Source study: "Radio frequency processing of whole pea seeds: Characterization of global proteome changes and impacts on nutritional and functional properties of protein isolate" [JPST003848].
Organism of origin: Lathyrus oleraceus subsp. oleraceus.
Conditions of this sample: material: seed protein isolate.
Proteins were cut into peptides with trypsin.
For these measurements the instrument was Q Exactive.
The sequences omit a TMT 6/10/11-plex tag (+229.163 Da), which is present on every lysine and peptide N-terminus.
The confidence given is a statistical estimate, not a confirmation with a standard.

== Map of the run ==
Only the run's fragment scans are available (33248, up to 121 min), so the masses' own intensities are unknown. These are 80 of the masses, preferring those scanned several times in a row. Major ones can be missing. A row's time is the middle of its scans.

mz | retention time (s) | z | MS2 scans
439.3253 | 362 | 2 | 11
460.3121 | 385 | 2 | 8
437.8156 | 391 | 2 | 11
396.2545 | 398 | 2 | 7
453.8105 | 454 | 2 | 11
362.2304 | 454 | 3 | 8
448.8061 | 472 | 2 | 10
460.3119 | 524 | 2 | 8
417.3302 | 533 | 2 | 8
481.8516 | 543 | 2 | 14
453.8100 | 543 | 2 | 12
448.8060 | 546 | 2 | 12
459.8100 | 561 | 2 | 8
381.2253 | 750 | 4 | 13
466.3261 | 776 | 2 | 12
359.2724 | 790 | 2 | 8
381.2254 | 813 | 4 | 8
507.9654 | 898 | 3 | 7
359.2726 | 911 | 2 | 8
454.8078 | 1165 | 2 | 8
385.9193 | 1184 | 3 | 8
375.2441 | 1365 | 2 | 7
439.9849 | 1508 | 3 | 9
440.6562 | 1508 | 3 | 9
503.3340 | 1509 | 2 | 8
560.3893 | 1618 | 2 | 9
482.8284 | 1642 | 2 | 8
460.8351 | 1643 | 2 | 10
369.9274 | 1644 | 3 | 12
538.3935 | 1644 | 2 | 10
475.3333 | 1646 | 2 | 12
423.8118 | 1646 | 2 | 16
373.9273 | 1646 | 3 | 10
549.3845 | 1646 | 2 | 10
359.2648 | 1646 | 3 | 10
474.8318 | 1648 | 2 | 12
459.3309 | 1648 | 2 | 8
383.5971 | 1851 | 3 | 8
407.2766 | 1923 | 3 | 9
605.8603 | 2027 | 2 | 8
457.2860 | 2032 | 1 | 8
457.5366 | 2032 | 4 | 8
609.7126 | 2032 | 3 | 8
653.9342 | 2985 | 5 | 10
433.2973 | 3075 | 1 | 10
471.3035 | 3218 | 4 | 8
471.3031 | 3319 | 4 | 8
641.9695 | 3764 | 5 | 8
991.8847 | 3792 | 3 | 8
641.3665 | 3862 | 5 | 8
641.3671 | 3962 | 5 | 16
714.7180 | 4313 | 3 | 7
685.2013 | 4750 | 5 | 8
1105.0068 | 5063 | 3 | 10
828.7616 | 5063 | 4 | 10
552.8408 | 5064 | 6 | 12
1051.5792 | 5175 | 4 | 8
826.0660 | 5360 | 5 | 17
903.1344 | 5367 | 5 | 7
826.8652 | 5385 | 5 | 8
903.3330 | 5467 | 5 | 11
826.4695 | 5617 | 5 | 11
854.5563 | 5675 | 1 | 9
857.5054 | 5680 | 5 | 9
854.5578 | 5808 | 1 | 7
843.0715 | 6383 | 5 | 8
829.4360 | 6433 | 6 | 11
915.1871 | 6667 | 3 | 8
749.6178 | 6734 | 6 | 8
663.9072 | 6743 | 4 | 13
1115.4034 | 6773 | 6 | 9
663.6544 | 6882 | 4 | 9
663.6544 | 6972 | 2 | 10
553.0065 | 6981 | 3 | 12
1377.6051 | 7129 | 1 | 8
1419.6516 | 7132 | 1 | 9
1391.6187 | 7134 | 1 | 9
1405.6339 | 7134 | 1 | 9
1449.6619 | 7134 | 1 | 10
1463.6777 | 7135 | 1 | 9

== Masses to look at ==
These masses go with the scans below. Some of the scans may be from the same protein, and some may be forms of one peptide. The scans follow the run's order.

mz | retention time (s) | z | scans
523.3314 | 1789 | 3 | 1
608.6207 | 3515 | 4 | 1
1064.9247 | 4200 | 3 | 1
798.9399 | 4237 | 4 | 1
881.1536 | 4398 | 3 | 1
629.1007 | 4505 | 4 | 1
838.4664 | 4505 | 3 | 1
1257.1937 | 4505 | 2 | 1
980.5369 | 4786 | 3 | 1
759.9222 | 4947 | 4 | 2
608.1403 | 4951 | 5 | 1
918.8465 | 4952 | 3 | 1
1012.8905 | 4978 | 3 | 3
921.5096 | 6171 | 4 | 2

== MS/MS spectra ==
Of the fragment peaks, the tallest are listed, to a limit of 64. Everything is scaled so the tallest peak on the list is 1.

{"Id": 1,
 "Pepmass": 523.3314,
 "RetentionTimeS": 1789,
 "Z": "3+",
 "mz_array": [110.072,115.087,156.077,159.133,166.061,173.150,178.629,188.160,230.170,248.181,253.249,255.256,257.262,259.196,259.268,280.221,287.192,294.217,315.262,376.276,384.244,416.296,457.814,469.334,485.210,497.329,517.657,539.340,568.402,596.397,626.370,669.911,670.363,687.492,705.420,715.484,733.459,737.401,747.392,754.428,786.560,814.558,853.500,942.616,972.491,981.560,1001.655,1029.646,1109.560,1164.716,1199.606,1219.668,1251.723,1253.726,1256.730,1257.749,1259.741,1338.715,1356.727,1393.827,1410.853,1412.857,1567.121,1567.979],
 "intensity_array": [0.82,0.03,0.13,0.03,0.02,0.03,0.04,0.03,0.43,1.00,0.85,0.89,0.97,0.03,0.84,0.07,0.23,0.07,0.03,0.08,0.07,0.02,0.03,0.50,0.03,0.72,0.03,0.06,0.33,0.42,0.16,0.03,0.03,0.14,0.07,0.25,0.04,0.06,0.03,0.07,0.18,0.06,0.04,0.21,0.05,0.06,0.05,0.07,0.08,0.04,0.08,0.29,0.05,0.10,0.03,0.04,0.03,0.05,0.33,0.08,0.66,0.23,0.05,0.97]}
Peaks accounted for: 376.276 (y1 +K) | 539.340 (y2 +Y) | 626.370 (y3 +S) | 754.428 (y4 +Q) | 853.500 (y5 +V) | 981.560 (y6 +Q) | 294.217 (b1^2+ +K) | 715.484 (b2 +Q) | 814.558 (b3 +V) | 942.616 (b4 +Q) | 1029.646 (b5 +S) | 737.401 (y4-17) | 687.492 (a2) | 786.560 (a3) | 1001.655 (a5) | 517.657 (precursor-17^3+) | 1567.979 (precursor) | 230.170 (tag ion)
ID: KQVQSYK - good

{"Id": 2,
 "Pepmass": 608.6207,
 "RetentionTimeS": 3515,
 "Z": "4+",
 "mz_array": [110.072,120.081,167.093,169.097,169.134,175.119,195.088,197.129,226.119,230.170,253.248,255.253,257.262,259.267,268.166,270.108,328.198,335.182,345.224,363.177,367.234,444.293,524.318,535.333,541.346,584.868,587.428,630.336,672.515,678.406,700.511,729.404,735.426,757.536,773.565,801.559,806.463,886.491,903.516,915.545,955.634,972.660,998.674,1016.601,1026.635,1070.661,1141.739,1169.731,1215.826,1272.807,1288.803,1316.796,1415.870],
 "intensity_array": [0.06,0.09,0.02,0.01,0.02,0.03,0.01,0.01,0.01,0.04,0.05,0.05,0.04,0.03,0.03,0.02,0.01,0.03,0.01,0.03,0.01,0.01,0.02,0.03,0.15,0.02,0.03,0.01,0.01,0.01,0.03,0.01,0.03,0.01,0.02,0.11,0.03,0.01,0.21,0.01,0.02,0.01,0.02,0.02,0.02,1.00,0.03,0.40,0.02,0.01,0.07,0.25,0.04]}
Peaks accounted for: 175.119 (y1 +R) | 345.224 (y3 +AV) | 444.293 (y4 +V) | 541.346 (y5 +P) | 678.406 (y6 +H) | 735.426 (y7 +G) | 806.463 (y8 +A) | 903.516 (y9 +P) | 1016.601 (y10 +I) | 587.428 (b1 +K) | 700.511 (b2 +L) | 801.559 (b3 +T) | 955.634 (b5 +PG) | 1070.661 (b6 +D) | 1169.731 (b7 +V) | 1316.796 (b8 +F) | 1415.870 (b9 +V) | 328.198 (y3-17) | 524.318 (y5-17) | 886.491 (y9-17) | 672.515 (a2) | 773.565 (a3) | 1141.739 (a7) | 1288.803 (a8) | 167.093 (int GH-28) | 169.097 (int PA) | 169.134 (int PV-28) | 195.088 (int GH) | 197.129 (int PV) | 226.119 (int PAG) | 268.166 (int PVA) | 270.108 (int PGD) | 363.177 (int PAGH) | 367.234 (int PVAV) | 110.072 (imm H) | 120.081 (imm F) | 230.170 (tag ion)
ID: KLTPGDVFVIPAGHPVAVR - firm

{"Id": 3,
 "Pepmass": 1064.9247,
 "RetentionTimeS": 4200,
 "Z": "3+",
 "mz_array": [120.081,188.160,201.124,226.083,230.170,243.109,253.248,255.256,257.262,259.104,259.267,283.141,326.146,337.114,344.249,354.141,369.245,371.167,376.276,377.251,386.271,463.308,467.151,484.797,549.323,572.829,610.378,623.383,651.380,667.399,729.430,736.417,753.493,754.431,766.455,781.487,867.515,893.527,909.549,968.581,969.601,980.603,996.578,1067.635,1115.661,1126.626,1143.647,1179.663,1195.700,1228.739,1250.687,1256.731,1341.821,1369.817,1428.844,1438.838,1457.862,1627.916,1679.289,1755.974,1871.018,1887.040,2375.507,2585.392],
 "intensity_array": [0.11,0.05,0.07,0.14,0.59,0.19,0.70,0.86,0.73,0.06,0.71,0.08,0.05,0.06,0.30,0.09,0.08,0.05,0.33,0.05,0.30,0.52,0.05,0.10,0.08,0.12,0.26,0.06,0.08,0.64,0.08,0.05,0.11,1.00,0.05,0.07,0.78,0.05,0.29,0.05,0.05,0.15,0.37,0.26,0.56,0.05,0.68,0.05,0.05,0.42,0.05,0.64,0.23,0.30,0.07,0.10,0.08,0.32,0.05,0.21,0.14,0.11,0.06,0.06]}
Peaks accounted for: 376.276 (y1 +K) | 463.308 (y2 +S) | 610.378 (y3 +F) | 667.399 (y4 +G) | 754.431 (y5 +S) | 867.515 (y6 +L) | 980.603 (y7 +I) | 1067.635 (y8 +S) | 1195.700 (y9 +Q) | 386.271 (b1 +R) | 781.487 (b5) | 909.549 (b6 +Q) | 996.578 (b7 +S) | 1143.647 (b8 +F) | 1256.731 (b9 +L) | 1369.817 (b10 +L) | 1627.916 (b13 +SGN) | 1755.974 (b14 +Q) | 736.417 (y5-18) | 651.380 (b4-17) | 1126.626 (b8-17) | 1438.838 (b11-18) | 753.493 (a5) | 968.581 (a7) | 1115.661 (a8) | 1228.739 (a9) | 1341.821 (a10) | 201.124 (int LS) | 243.109 (int NQ) | 259.104 (int SGN) | 283.141 (int PGQ) | 371.167 (int QNQ) | 120.081 (imm F) | 230.170 (tag ion)
ID: RPGQIQSFLLSGNQNQQSILSGFSK - tentative; else RPGQLQSFLLSGNQNQQSILSGFSK - tentative
I/L variants: identical fragment masses.

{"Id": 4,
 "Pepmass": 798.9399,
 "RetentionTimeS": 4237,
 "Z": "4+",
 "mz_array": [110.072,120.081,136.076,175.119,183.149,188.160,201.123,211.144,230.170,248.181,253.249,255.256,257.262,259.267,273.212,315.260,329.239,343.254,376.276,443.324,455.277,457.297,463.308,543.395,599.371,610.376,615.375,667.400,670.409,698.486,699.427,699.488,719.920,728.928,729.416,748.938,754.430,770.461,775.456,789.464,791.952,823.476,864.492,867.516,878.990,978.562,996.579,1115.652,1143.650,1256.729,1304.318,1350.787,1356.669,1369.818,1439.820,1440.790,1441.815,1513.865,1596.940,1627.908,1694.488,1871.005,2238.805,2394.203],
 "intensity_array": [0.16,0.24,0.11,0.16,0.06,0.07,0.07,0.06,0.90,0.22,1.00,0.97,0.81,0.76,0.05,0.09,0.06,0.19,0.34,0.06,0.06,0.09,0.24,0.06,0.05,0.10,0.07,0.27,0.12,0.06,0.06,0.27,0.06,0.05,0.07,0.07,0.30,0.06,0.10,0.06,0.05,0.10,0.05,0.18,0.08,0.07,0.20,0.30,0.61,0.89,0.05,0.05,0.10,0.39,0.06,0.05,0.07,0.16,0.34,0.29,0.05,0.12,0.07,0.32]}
Peaks accounted for: 376.276 (y1 +K) | 463.308 (y2 +S) | 610.376 (y3 +F) | 667.400 (y4 +G) | 754.430 (y5 +S) | 867.516 (y6 +L) | 455.277 (b6^2+) | 996.579 (b7 +S) | 1143.650 (b8 +F) | 1256.729 (b9 +L) | 1369.818 (b10 +L) | 728.928 (b11^2+ +S) | 1513.865 (b12 +G) | 1627.908 (b13 +N) | 978.562 (b7-18) | 1439.820 (b11-17) | 719.920 (b11-18^2+) | 1115.652 (a8) | 120.081 (imm F) | 230.170 (tag ion)
ID: RPGQIQSFLLSGNQNQQSILSGFSK - tentative; else RPGQLQSFLLSGNQNQQSILSGFSK - tentative
I/L variants: identical fragment masses.

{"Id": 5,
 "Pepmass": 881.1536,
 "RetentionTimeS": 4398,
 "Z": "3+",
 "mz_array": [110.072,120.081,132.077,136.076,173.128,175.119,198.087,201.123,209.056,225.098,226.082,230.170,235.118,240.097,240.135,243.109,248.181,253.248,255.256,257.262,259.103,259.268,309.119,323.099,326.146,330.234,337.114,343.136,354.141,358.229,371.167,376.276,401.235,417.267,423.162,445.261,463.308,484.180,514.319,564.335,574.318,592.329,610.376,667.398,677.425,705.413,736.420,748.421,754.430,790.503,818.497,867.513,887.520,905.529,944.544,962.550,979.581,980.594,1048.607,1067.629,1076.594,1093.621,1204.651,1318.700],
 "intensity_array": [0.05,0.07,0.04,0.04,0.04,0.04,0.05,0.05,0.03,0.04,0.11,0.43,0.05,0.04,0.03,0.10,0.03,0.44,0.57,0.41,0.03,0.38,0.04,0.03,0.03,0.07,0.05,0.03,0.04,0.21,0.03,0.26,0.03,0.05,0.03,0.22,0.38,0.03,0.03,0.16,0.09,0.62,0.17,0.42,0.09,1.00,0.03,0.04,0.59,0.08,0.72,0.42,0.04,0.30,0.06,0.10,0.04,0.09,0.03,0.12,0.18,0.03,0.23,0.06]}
Peaks accounted for: 376.276 (y1 +K) | 463.308 (y2 +S) | 610.376 (y3 +F) | 667.398 (y4 +G) | 754.430 (y5 +S) | 867.513 (y6 +L) | 980.594 (y7 +I) | 1067.629 (y8 +S) | 358.229 (b1 +Q) | 445.261 (b2 +S) | 592.329 (b3 +F) | 705.413 (b4 +L) | 818.497 (b5 +L) | 905.529 (b6 +S) | 962.550 (b7 +G) | 1076.594 (b8 +N) | 1204.651 (b9 +Q) | 1318.700 (b10 +N) | 736.420 (y5-18) | 574.318 (b3-18) | 887.520 (b6-18) | 944.544 (b7-18) | 330.234 (a1) | 417.267 (a2) | 564.335 (a3) | 790.503 (a5) | 173.128 (int LS-28) | 201.123 (int LS) | 243.109 (int NQ) | 259.103 (int SGN) | 371.167 (int QNQ) | 120.081 (imm F) | 230.170 (tag ion)
ID: QSFLLSGNQNQQSILSGFSK - firm

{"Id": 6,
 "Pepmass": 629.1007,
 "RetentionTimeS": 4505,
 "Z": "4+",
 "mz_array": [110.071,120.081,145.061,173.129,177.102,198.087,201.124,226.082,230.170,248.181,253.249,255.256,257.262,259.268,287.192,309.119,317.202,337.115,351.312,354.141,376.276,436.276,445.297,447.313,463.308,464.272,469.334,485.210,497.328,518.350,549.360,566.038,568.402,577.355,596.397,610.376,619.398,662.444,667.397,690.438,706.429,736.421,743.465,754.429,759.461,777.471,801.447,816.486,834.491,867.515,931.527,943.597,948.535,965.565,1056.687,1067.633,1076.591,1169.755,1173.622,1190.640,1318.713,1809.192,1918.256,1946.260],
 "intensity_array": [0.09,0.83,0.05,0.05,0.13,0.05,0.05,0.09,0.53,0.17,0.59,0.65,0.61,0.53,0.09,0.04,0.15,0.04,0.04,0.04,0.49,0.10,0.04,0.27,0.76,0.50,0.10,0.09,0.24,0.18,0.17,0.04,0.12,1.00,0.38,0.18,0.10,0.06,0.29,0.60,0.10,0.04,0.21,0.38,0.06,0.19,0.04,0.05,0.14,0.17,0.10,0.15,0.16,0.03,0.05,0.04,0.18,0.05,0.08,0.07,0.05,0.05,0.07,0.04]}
Relative to scan 5, this peptide measures about 128.07 Da lighter. Shared peaks include scan 5's y1, y2, y3, y4, y5, y6 and y8. Shifted by that mass: that scan's b2 to 317.202 (b1 here), b3 to 464.272 (b2 here), b4 to 577.355 (b3 here), b5 to 690.438 (b4 here), b6 to 777.471 (b5 here).
Peaks accounted for: 376.276 (y1 +K) | 463.308 (y2 +S) | 610.376 (y3 +F) | 667.397 (y4 +G) | 754.429 (y5 +S) | 867.515 (y6 +L) | 1067.633 (y8 +SI) | 317.202 (b1 +S) | 464.272 (b2 +F) | 577.355 (b3 +L) | 690.438 (b4 +L) | 777.471 (b5 +S) | 834.491 (b6 +G) | 948.535 (b7 +N) | 1076.591 (b8 +Q) | 1190.640 (b9 +N) | 445.297 (y2-18) | 736.421 (y5-18) | 759.461 (b5-18) | 816.486 (b6-18) | 436.276 (a2) | 549.360 (a3) | 662.444 (a4) | 145.061 (int SG) | 173.129 (int LS-28) | 201.124 (int LS) | 485.210 (int NQNQ) | 120.081 (imm F) | 230.170 (tag ion)
ID: SFLLSGNQNQQSILSGFSK - firm

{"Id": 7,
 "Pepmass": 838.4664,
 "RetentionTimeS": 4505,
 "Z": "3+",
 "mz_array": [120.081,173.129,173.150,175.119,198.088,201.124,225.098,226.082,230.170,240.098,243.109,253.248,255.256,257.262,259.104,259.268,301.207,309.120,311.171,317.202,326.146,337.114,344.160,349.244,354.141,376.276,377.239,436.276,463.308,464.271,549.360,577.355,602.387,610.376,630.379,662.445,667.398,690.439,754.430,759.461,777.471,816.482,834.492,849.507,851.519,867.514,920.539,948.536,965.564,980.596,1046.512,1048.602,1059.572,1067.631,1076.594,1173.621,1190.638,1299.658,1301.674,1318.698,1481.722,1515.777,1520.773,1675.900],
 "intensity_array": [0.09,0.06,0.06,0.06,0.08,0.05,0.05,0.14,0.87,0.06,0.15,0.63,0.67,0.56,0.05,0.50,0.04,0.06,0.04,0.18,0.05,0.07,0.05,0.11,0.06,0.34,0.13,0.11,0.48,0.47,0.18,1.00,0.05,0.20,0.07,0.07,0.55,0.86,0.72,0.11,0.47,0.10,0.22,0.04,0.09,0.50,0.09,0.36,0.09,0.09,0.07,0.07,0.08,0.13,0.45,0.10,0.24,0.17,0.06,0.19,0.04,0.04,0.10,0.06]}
The same neutral mass as scan 6, at another charge and at about the same time. The peaks in common include that scan's b9, y1, y2, y3, y4, y5, y6 and y8.
Peaks accounted for: 376.276 (y1 +K) | 463.308 (y2 +S) | 610.376 (y3 +F) | 667.398 (y4 +G) | 754.430 (y5 +S) | 867.514 (y6 +L) | 980.596 (y7 +I) | 1067.631 (y8 +S) | 317.202 (b1 +S) | 464.271 (b2 +F) | 577.355 (b3 +L) | 690.439 (b4 +L) | 777.471 (b5 +S) | 834.492 (b6 +G) | 948.536 (b7 +N) | 1076.594 (b8 +Q) | 1190.638 (b9 +N) | 1318.698 (b10 +Q) | 849.507 (y6-18) | 759.461 (b5-18) | 816.482 (b6-18) | 1059.572 (b8-17) | 1301.674 (b10-17) | 1515.777 (b12-18) | 436.276 (a2) | 549.360 (a3) | 662.445 (a4) | 920.539 (a7) | 1048.602 (a8) | 173.129 (int LS-28) | 201.124 (int LS) | 243.109 (int NQ) | 259.104 (int SGN) | 120.081 (imm F) | 230.170 (tag ion)
ID: SFLLSGNQNQQSILSGFSK - firm

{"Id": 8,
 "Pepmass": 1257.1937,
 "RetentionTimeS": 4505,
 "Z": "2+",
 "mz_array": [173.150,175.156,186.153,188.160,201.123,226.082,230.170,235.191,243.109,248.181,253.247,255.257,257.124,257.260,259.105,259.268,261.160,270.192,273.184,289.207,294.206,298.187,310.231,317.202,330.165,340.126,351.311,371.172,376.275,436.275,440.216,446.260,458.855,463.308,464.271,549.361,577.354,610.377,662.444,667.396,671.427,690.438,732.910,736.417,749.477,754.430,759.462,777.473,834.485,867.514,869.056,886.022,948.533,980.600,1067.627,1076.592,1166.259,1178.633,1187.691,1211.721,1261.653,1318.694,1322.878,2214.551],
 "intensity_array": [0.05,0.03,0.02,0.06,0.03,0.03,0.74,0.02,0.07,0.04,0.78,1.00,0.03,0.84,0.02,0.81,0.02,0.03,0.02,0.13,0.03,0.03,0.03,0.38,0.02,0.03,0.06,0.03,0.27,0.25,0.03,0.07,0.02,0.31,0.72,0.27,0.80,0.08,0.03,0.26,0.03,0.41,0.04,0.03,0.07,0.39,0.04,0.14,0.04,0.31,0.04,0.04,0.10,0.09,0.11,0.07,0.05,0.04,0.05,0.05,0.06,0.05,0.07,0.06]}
Same neutral mass as scan 6, in a different charge state and at about the same time. Recurring here: scan 6's b8, y1, y2, y3, y4, y5, y6 and y8.
Peaks accounted for: 376.275 (y1 +K) | 463.308 (y2 +S) | 610.377 (y3 +F) | 667.396 (y4 +G) | 754.430 (y5 +S) | 867.514 (y6 +L) | 980.600 (y7 +I) | 1067.627 (y8 +S) | 317.202 (b1 +S) | 464.271 (b2 +F) | 577.354 (b3 +L) | 690.438 (b4 +L) | 777.473 (b5 +S) | 834.485 (b6 +G) | 948.533 (b7 +N) | 1076.592 (b8 +Q) | 1318.694 (b10 +NQ) | 736.417 (y5-18) | 446.260 (b2-18) | 759.462 (b5-18) | 289.207 (a1) | 436.275 (a2) | 549.361 (a3) | 662.444 (a4) | 749.477 (a5) | 201.123 (int LS) | 243.109 (int NQ) | 257.124 (int QQ) | 259.105 (int SGN) | 261.160 (int FL) | 230.170 (tag ion)
ID: SFLLSGNQNQQSILSGFSK - firm

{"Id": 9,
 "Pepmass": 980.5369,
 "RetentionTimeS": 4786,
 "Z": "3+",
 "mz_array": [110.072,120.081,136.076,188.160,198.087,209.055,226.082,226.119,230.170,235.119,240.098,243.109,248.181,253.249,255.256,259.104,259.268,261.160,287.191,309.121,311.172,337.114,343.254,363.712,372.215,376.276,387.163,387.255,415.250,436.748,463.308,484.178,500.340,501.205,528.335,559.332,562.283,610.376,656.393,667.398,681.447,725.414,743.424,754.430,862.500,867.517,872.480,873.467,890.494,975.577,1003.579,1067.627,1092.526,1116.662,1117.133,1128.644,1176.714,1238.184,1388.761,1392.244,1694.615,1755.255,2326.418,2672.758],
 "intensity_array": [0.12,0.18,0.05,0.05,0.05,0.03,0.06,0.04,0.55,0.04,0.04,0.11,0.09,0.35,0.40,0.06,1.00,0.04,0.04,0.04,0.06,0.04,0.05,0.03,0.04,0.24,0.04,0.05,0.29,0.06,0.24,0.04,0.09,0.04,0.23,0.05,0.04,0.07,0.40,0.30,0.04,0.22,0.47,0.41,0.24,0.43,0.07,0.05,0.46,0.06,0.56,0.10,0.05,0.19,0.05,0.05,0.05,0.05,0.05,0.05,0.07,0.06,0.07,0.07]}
Peaks accounted for: 376.276 (y1 +K) | 463.308 (y2 +S) | 610.376 (y3 +F) | 667.398 (y4 +G) | 754.430 (y5 +S) | 867.517 (y6 +L) | 1067.627 (y8 +SI) | 287.191 (b1 +G) | 415.250 (b2 +Q) | 528.335 (b3 +I) | 656.393 (b4 +Q) | 743.424 (b5 +S) | 890.494 (b6 +F) | 1003.579 (b7 +L) | 1116.662 (b8 +L) | 725.414 (b5-18) | 872.480 (b6-18) | 873.467 (b6-17) | 387.255 (a2) | 500.340 (a3) | 862.500 (a6) | 975.577 (a7) | 243.109 (int NQ) | 259.104 (int SGN) | 261.160 (int FL) | 387.163 (int SGNQ) | 120.081 (imm F) | 230.170 (tag ion)
ID: GQIQSFLLSGNQNQQSILSGFSK - tentative; else GQLQSFLLSGNQNQQSILSGFSK - tentative
I/L variants: identical fragment masses.

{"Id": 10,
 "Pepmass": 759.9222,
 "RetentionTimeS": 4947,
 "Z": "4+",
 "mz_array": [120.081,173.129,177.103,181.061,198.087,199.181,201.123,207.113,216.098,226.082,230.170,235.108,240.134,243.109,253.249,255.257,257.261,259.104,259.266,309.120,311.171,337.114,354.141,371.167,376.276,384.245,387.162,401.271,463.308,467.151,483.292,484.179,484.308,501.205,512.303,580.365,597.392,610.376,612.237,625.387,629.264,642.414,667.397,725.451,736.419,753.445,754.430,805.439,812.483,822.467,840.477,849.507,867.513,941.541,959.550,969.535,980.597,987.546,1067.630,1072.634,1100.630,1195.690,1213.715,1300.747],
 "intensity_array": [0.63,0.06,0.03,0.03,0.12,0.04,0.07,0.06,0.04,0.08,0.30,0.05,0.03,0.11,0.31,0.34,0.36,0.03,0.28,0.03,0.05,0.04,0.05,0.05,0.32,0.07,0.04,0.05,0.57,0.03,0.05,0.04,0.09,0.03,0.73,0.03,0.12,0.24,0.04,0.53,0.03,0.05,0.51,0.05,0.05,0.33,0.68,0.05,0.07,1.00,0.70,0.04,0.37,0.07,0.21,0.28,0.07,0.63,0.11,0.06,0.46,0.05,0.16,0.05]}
Peaks accounted for: 376.276 (y1 +K) | 463.308 (y2 +S) | 610.376 (y3 +F) | 667.397 (y4 +G) | 754.430 (y5 +S) | 867.513 (y6 +L) | 980.597 (y7 +I) | 1067.630 (y8 +S) | 1195.690 (y9 +Q) | 384.245 (b2 +PG) | 512.303 (b3 +Q) | 625.387 (b4 +I) | 753.445 (b5 +Q) | 840.477 (b6 +S) | 987.546 (b7 +F) | 1100.630 (b8 +L) | 1213.715 (b9 +L) | 1300.747 (b10 +S) | 849.507 (y6-18) | 736.419 (b5-17) | 822.467 (b6-18) | 969.535 (b7-18) | 484.308 (a3) | 597.392 (a4) | 725.451 (a5) | 812.483 (a6) | 959.550 (a7) | 1072.634 (a8) | 173.129 (int LS-28) | 198.087 (int QS-18) | 201.123 (int LS) | 207.113 (int SF-28) | 216.098 (int QS) | 235.108 (int SF) | 243.109 (int NQ) | 259.104 (int SGN) | 371.167 (int QNQ) | 387.162 (int SGNQ) | 120.081 (imm F) | 230.170 (tag ion)
ID: PGQIQSFLLSGNQNQQSILSGFSK - tentative; else PGQLQSFLLSGNQNQQSILSGFSK - tentative
I/L variants: identical fragment masses.

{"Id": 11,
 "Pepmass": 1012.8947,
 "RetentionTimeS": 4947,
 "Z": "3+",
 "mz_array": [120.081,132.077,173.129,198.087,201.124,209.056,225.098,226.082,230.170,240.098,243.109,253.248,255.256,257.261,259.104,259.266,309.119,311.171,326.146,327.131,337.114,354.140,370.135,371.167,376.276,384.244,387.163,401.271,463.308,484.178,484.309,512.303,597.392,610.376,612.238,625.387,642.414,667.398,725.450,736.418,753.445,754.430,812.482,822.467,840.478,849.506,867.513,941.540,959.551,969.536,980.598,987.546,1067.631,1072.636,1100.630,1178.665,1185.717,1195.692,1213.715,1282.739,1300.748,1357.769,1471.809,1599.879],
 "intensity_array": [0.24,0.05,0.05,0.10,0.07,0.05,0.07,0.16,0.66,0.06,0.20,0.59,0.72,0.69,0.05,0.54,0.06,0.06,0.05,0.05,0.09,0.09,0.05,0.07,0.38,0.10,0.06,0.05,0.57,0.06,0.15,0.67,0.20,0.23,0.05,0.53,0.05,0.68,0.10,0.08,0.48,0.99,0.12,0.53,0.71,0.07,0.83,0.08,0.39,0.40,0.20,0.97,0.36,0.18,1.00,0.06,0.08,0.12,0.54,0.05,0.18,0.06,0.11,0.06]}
Peaks accounted for: 376.276 (y1 +K) | 463.308 (y2 +S) | 610.376 (y3 +F) | 667.398 (y4 +G) | 754.430 (y5 +S) | 867.513 (y6 +L) | 980.598 (y7 +I) | 1067.631 (y8 +S) | 1195.692 (y9 +Q) | 384.244 (b2 +PG) | 512.303 (b3 +Q) | 625.387 (b4 +I) | 753.445 (b5 +Q) | 840.478 (b6 +S) | 987.546 (b7 +F) | 1100.630 (b8 +L) | 1213.715 (b9 +L) | 1300.748 (b10 +S) | 1357.769 (b11 +G) | 1471.809 (b12 +N) | 1599.879 (b13 +Q) | 849.506 (y6-18) | 1178.665 (y9-17) | 736.418 (b5-17) | 822.467 (b6-18) | 969.536 (b7-18) | 1282.739 (b10-18) | 484.309 (a3) | 597.392 (a4) | 725.450 (a5) | 812.482 (a6) | 959.551 (a7) | 1072.636 (a8) | 1185.717 (a9) | 173.129 (int LS-28) | 201.124 (int LS) | 243.109 (int NQ) | 259.104 (int SGN) | 371.167 (int QNQ) | 387.163 (int SGNQ) | 120.081 (imm F) | 230.170 (tag ion)
ID: PGQIQSFLLSGNQNQQSILSGFSK - tentative; else PGQLQSFLLSGNQNQQSILSGFSK - tentative
I/L variants: identical fragment masses.

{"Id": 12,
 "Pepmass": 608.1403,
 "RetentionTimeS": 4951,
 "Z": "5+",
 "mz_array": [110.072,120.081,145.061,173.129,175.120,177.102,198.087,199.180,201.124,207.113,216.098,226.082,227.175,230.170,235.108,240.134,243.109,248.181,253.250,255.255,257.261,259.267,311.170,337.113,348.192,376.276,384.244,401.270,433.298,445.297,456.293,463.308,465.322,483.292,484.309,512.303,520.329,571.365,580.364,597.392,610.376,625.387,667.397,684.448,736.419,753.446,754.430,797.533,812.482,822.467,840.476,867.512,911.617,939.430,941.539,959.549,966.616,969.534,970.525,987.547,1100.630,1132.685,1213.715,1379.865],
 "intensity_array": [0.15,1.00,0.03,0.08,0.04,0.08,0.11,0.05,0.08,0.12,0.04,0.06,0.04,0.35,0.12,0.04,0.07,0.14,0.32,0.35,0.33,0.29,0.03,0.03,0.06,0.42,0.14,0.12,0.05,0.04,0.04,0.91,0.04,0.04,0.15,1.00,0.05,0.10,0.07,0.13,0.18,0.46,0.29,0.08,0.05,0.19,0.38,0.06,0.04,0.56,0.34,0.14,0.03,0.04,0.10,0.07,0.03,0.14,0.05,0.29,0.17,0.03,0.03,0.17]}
Peaks accounted for: 376.276 (y1 +K) | 463.308 (y2 +S) | 610.376 (y3 +F) | 667.397 (y4 +G) | 754.430 (y5 +S) | 867.512 (y6 +L) | 384.244 (b2 +PG) | 512.303 (b3 +Q) | 625.387 (b4 +I) | 753.446 (b5 +Q) | 840.476 (b6 +S) | 987.547 (b7 +F) | 1100.630 (b8 +L) | 1213.715 (b9 +L) | 445.297 (y2-18) | 736.419 (b5-17) | 822.467 (b6-18) | 969.534 (b7-18) | 970.525 (b7-17) | 484.309 (a3) | 597.392 (a4) | 812.482 (a6) | 959.549 (a7) | 145.061 (int SG) | 173.129 (int LS-28) | 198.087 (int QS-18) | 199.180 (int LL-28) | 201.124 (int LS) | 207.113 (int SF-28) | 216.098 (int QS) | 227.175 (int LL) | 235.108 (int SF) | 243.109 (int NQ) | 348.192 (int SFL) | 120.081 (imm F) | 230.170 (tag ion)
ID: PGQIQSFLLSGNQNQQSILSGFSK - tentative; else PGQLQSFLLSGNQNQQSILSGFSK - tentative
I/L variants: identical fragment masses.

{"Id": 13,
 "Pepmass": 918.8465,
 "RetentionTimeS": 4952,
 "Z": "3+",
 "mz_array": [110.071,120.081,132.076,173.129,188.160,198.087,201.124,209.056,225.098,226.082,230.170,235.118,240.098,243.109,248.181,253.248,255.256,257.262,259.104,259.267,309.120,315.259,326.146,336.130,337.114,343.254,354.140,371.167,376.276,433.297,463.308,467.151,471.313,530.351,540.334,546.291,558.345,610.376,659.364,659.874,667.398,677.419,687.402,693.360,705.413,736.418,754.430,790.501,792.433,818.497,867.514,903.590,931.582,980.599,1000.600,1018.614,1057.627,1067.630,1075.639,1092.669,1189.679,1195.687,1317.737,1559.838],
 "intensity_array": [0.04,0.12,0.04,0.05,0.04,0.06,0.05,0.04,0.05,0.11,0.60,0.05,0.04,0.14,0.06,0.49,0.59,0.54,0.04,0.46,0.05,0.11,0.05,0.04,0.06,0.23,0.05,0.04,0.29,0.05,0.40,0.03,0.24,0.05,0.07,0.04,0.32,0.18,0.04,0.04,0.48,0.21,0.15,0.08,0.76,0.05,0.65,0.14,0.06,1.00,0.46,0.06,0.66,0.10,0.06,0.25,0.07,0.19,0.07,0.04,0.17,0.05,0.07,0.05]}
Peaks accounted for: 376.276 (y1 +K) | 463.308 (y2 +S) | 610.376 (y3 +F) | 667.398 (y4 +G) | 754.430 (y5 +S) | 867.514 (y6 +L) | 980.599 (y7 +I) | 1067.630 (y8 +S) | 1195.687 (y9 +Q) | 343.254 (b1 +I) | 471.313 (b2 +Q) | 558.345 (b3 +S) | 705.413 (b4 +F) | 818.497 (b5 +L) | 931.582 (b6 +L) | 1018.614 (b7 +S) | 1075.639 (b8 +G) | 1189.679 (b9 +N) | 1317.737 (b10 +Q) | 1559.838 (b12 +NQ) | 736.418 (y5-18) | 540.334 (b3-18) | 687.402 (b4-18) | 1000.600 (b7-18) | 1057.627 (b8-18) | 315.259 (a1) | 530.351 (a3) | 677.419 (a4) | 790.501 (a5) | 903.590 (a6) | 173.129 (int LS-28) | 201.124 (int LS) | 243.109 (int NQ) | 259.104 (int SGN) | 371.167 (int QNQ) | 120.081 (imm F) | 230.170 (tag ion)
ID: IQSFLLSGNQNQQSILSGFSK - tentative; else LQSFLLSGNQNQQSILSGFSK - tentative
I/L variants: identical fragment masses.

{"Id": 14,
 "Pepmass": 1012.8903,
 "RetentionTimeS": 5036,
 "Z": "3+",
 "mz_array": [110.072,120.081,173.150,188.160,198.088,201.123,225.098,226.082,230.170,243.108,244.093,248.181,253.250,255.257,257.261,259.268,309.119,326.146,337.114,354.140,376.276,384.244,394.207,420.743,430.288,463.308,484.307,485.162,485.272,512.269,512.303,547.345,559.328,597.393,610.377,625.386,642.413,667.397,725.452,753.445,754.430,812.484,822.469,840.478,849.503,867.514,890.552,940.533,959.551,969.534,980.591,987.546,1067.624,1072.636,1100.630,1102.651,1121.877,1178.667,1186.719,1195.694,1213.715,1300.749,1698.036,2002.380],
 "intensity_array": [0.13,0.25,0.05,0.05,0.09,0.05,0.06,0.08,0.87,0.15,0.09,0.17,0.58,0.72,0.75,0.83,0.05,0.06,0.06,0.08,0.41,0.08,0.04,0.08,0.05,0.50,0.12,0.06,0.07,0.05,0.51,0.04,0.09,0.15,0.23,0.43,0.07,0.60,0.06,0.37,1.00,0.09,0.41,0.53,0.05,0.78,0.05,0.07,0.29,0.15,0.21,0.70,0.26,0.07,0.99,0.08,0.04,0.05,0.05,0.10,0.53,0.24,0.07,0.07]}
Peaks accounted for: 376.276 (y1 +K) | 463.308 (y2 +S) | 610.377 (y3 +F) | 667.397 (y4 +G) | 754.430 (y5 +S) | 867.514 (y6 +L) | 980.591 (y7 +I) | 1067.624 (y8 +S) | 1195.694 (y9 +Q) | 384.244 (b2 +PG) | 512.303 (b3 +Q) | 625.386 (b4 +I) | 753.445 (b5 +Q) | 840.478 (b6 +S) | 987.546 (b7 +F) | 1100.630 (b8 +L) | 1213.715 (b9 +L) | 1300.749 (b10 +S) | 849.503 (y6-18) | 1178.667 (y9-17) | 822.469 (b6-18) | 969.534 (b7-18) | 484.307 (a3) | 597.393 (a4) | 725.452 (a5) | 812.484 (a6) | 959.551 (a7) | 1072.636 (a8) | 201.123 (int LS) | 243.108 (int NQ) | 120.081 (imm F) | 230.170 (tag ion)
ID: PGQIQSFLLSGNQNQQSILSGFSK - tentative; else PGQLQSFLLSGNQNQQSILSGFSK - tentative
I/L variants: identical fragment masses.

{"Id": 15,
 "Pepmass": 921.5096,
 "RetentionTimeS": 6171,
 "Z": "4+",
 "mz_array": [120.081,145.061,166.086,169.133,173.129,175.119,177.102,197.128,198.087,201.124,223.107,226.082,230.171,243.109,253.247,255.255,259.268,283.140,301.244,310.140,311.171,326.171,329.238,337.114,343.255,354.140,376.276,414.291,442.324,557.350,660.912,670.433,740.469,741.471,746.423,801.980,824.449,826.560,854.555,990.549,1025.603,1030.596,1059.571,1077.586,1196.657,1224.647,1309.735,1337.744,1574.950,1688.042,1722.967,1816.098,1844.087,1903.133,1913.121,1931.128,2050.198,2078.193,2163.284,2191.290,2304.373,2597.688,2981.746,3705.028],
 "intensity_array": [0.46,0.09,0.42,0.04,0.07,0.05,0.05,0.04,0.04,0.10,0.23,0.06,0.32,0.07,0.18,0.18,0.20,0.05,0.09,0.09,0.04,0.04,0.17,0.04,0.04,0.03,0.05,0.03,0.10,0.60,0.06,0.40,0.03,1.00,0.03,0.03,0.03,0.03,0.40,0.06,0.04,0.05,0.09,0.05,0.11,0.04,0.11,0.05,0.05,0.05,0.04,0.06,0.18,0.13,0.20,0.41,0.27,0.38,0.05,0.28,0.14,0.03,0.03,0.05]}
Peaks accounted for: 166.086 (y1 +F) | 223.107 (y2 +G) | 310.140 (y3 +S) | 329.238 (b1 +V) | 442.324 (b2 +L) | 557.350 (b3 +D) | 670.433 (b4 +L) | 741.471 (b5 +A) | 854.555 (b6 +I) | 660.912 (b10^2+) | 801.980 (b13^2+ +PGQ) | 1844.087 (b15 +IQ) | 1931.128 (b16 +S) | 2078.193 (b17 +F) | 2191.290 (b18 +L) | 2304.373 (b19 +L) | 1913.121 (b16-18) | 1030.596 (b17-18^2+) | 301.244 (a1) | 826.560 (a6) | 1816.098 (a15) | 1903.133 (a16) | 2050.198 (a17) | 2163.284 (a18) | 145.061 (int SG) | 169.133 (int PV-28) | 173.129 (int LS-28) | 197.128 (int PV) | 201.124 (int LS) | 243.109 (int NQ) | 283.140 (int PGQ) | 311.171 (int PVN) | 120.081 (imm F) | 230.171 (tag ion)
ID: VLDLAIPVNRPGQIQSFLLSGNQNQQSILSGF - tentative; else VLDLAIPVNRPGQLQSFLLSGNQNQQSILSGF - tentative
I/L variants: identical fragment masses.

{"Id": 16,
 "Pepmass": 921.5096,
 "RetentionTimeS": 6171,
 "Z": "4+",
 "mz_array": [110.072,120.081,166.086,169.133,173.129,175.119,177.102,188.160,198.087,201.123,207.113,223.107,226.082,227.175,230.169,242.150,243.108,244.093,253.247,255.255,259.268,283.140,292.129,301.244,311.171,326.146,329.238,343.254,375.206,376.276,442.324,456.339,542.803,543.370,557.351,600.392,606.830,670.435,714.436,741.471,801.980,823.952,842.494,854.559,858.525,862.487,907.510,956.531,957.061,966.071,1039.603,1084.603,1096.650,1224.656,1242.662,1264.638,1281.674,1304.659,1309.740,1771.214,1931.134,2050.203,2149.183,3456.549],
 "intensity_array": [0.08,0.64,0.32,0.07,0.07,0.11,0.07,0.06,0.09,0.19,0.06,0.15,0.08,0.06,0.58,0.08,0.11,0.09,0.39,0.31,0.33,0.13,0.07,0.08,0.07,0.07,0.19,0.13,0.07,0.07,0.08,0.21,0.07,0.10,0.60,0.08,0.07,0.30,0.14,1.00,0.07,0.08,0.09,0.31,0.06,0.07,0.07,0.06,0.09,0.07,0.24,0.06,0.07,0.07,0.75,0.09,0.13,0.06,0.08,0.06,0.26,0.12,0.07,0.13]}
Peaks accounted for: 166.086 (y1 +F) | 223.107 (y2 +G) | 329.238 (b1 +V) | 442.324 (b2 +L) | 557.351 (b3 +D) | 670.435 (b4 +L) | 741.471 (b5 +A) | 854.559 (b6 +I) | 801.980 (b13^2+) | 858.525 (b14^2+ +I) | 1931.134 (b16 +QS) | 966.071 (b16^2+) | 1039.603 (b17^2+ +F) | 292.129 (y3-18) | 957.061 (b16-18^2+) | 301.244 (a1) | 173.129 (int LS-28) | 201.123 (int LS) | 227.175 (int LL) | 242.150 (int QI) | 243.108 (int NQ) | 283.140 (int PGQ) | 311.171 (int PVN) | 120.081 (imm F) | 230.169 (tag ion)
ID: VLDLAIPVNRPGQIQSFLLSGNQNQQSILSGF - tentative; else VLDLAIPVNRPGQLQSFLLSGNQNQQSILSGF - tentative
I/L variants: identical fragment masses.

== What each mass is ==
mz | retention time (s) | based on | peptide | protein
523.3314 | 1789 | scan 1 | KQVQSYK | Cupin type-1 domain-containing protein (A0A9D5AEW2)
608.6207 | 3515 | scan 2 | KLTPGDVFVIPAGHPVAVR | Cupin type-1 domain-containing protein (A0A9D5AEW2)
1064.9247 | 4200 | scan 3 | RPGQIQSFLLSGNQNQQSILSGFSK (I or L uncertain) | Cupin type-1 domain-containing protein (A0A9D5AEW2)
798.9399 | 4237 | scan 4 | RPGQIQSFLLSGNQNQQSILSGFSK (I or L uncertain) | Cupin type-1 domain-containing protein (A0A9D5AEW2)
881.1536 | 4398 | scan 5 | QSFLLSGNQNQQSILSGFSK | Cupin type-1 domain-containing protein (A0A9D5AEW2)
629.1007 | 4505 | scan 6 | SFLLSGNQNQQSILSGFSK | Cupin type-1 domain-containing protein (A0A9D5AEW2)
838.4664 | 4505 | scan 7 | SFLLSGNQNQQSILSGFSK | Cupin type-1 domain-containing protein (A0A9D5AEW2)
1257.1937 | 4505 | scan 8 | SFLLSGNQNQQSILSGFSK | Cupin type-1 domain-containing protein (A0A9D5AEW2)
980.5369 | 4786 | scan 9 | GQIQSFLLSGNQNQQSILSGFSK (I or L uncertain) | Cupin type-1 domain-containing protein (A0A9D5AEW2)
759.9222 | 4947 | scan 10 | PGQIQSFLLSGNQNQQSILSGFSK (I or L uncertain) | Cupin type-1 domain-containing protein (A0A9D5AEW2)
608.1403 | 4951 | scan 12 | PGQIQSFLLSGNQNQQSILSGFSK (I or L uncertain) | Cupin type-1 domain-containing protein (A0A9D5AEW2)
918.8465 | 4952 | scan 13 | IQSFLLSGNQNQQSILSGFSK (I or L uncertain) | Cupin type-1 domain-containing protein (A0A9D5AEW2)
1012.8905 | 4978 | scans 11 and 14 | PGQIQSFLLSGNQNQQSILSGFSK (I or L uncertain) | Cupin type-1 domain-containing protein (A0A9D5AEW2)
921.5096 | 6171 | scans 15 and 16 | VLDLAIPVNRPGQIQSFLLSGNQNQQSILSGF (I or L uncertain) | Cupin type-1 domain-containing protein (A0A9D5AEW2)

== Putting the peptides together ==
- Scans 1, 2, 3, 4, 5, 6, 7, 8, 9, 10, 11, 12, 13, 14, 15 and 16: 9 peptides of Cupin type-1 domain-containing protein (KIW84_050650, A0A9D5AEW2). These scans cover residues 146-179, 350-356 and 358-376 of its 463 residues.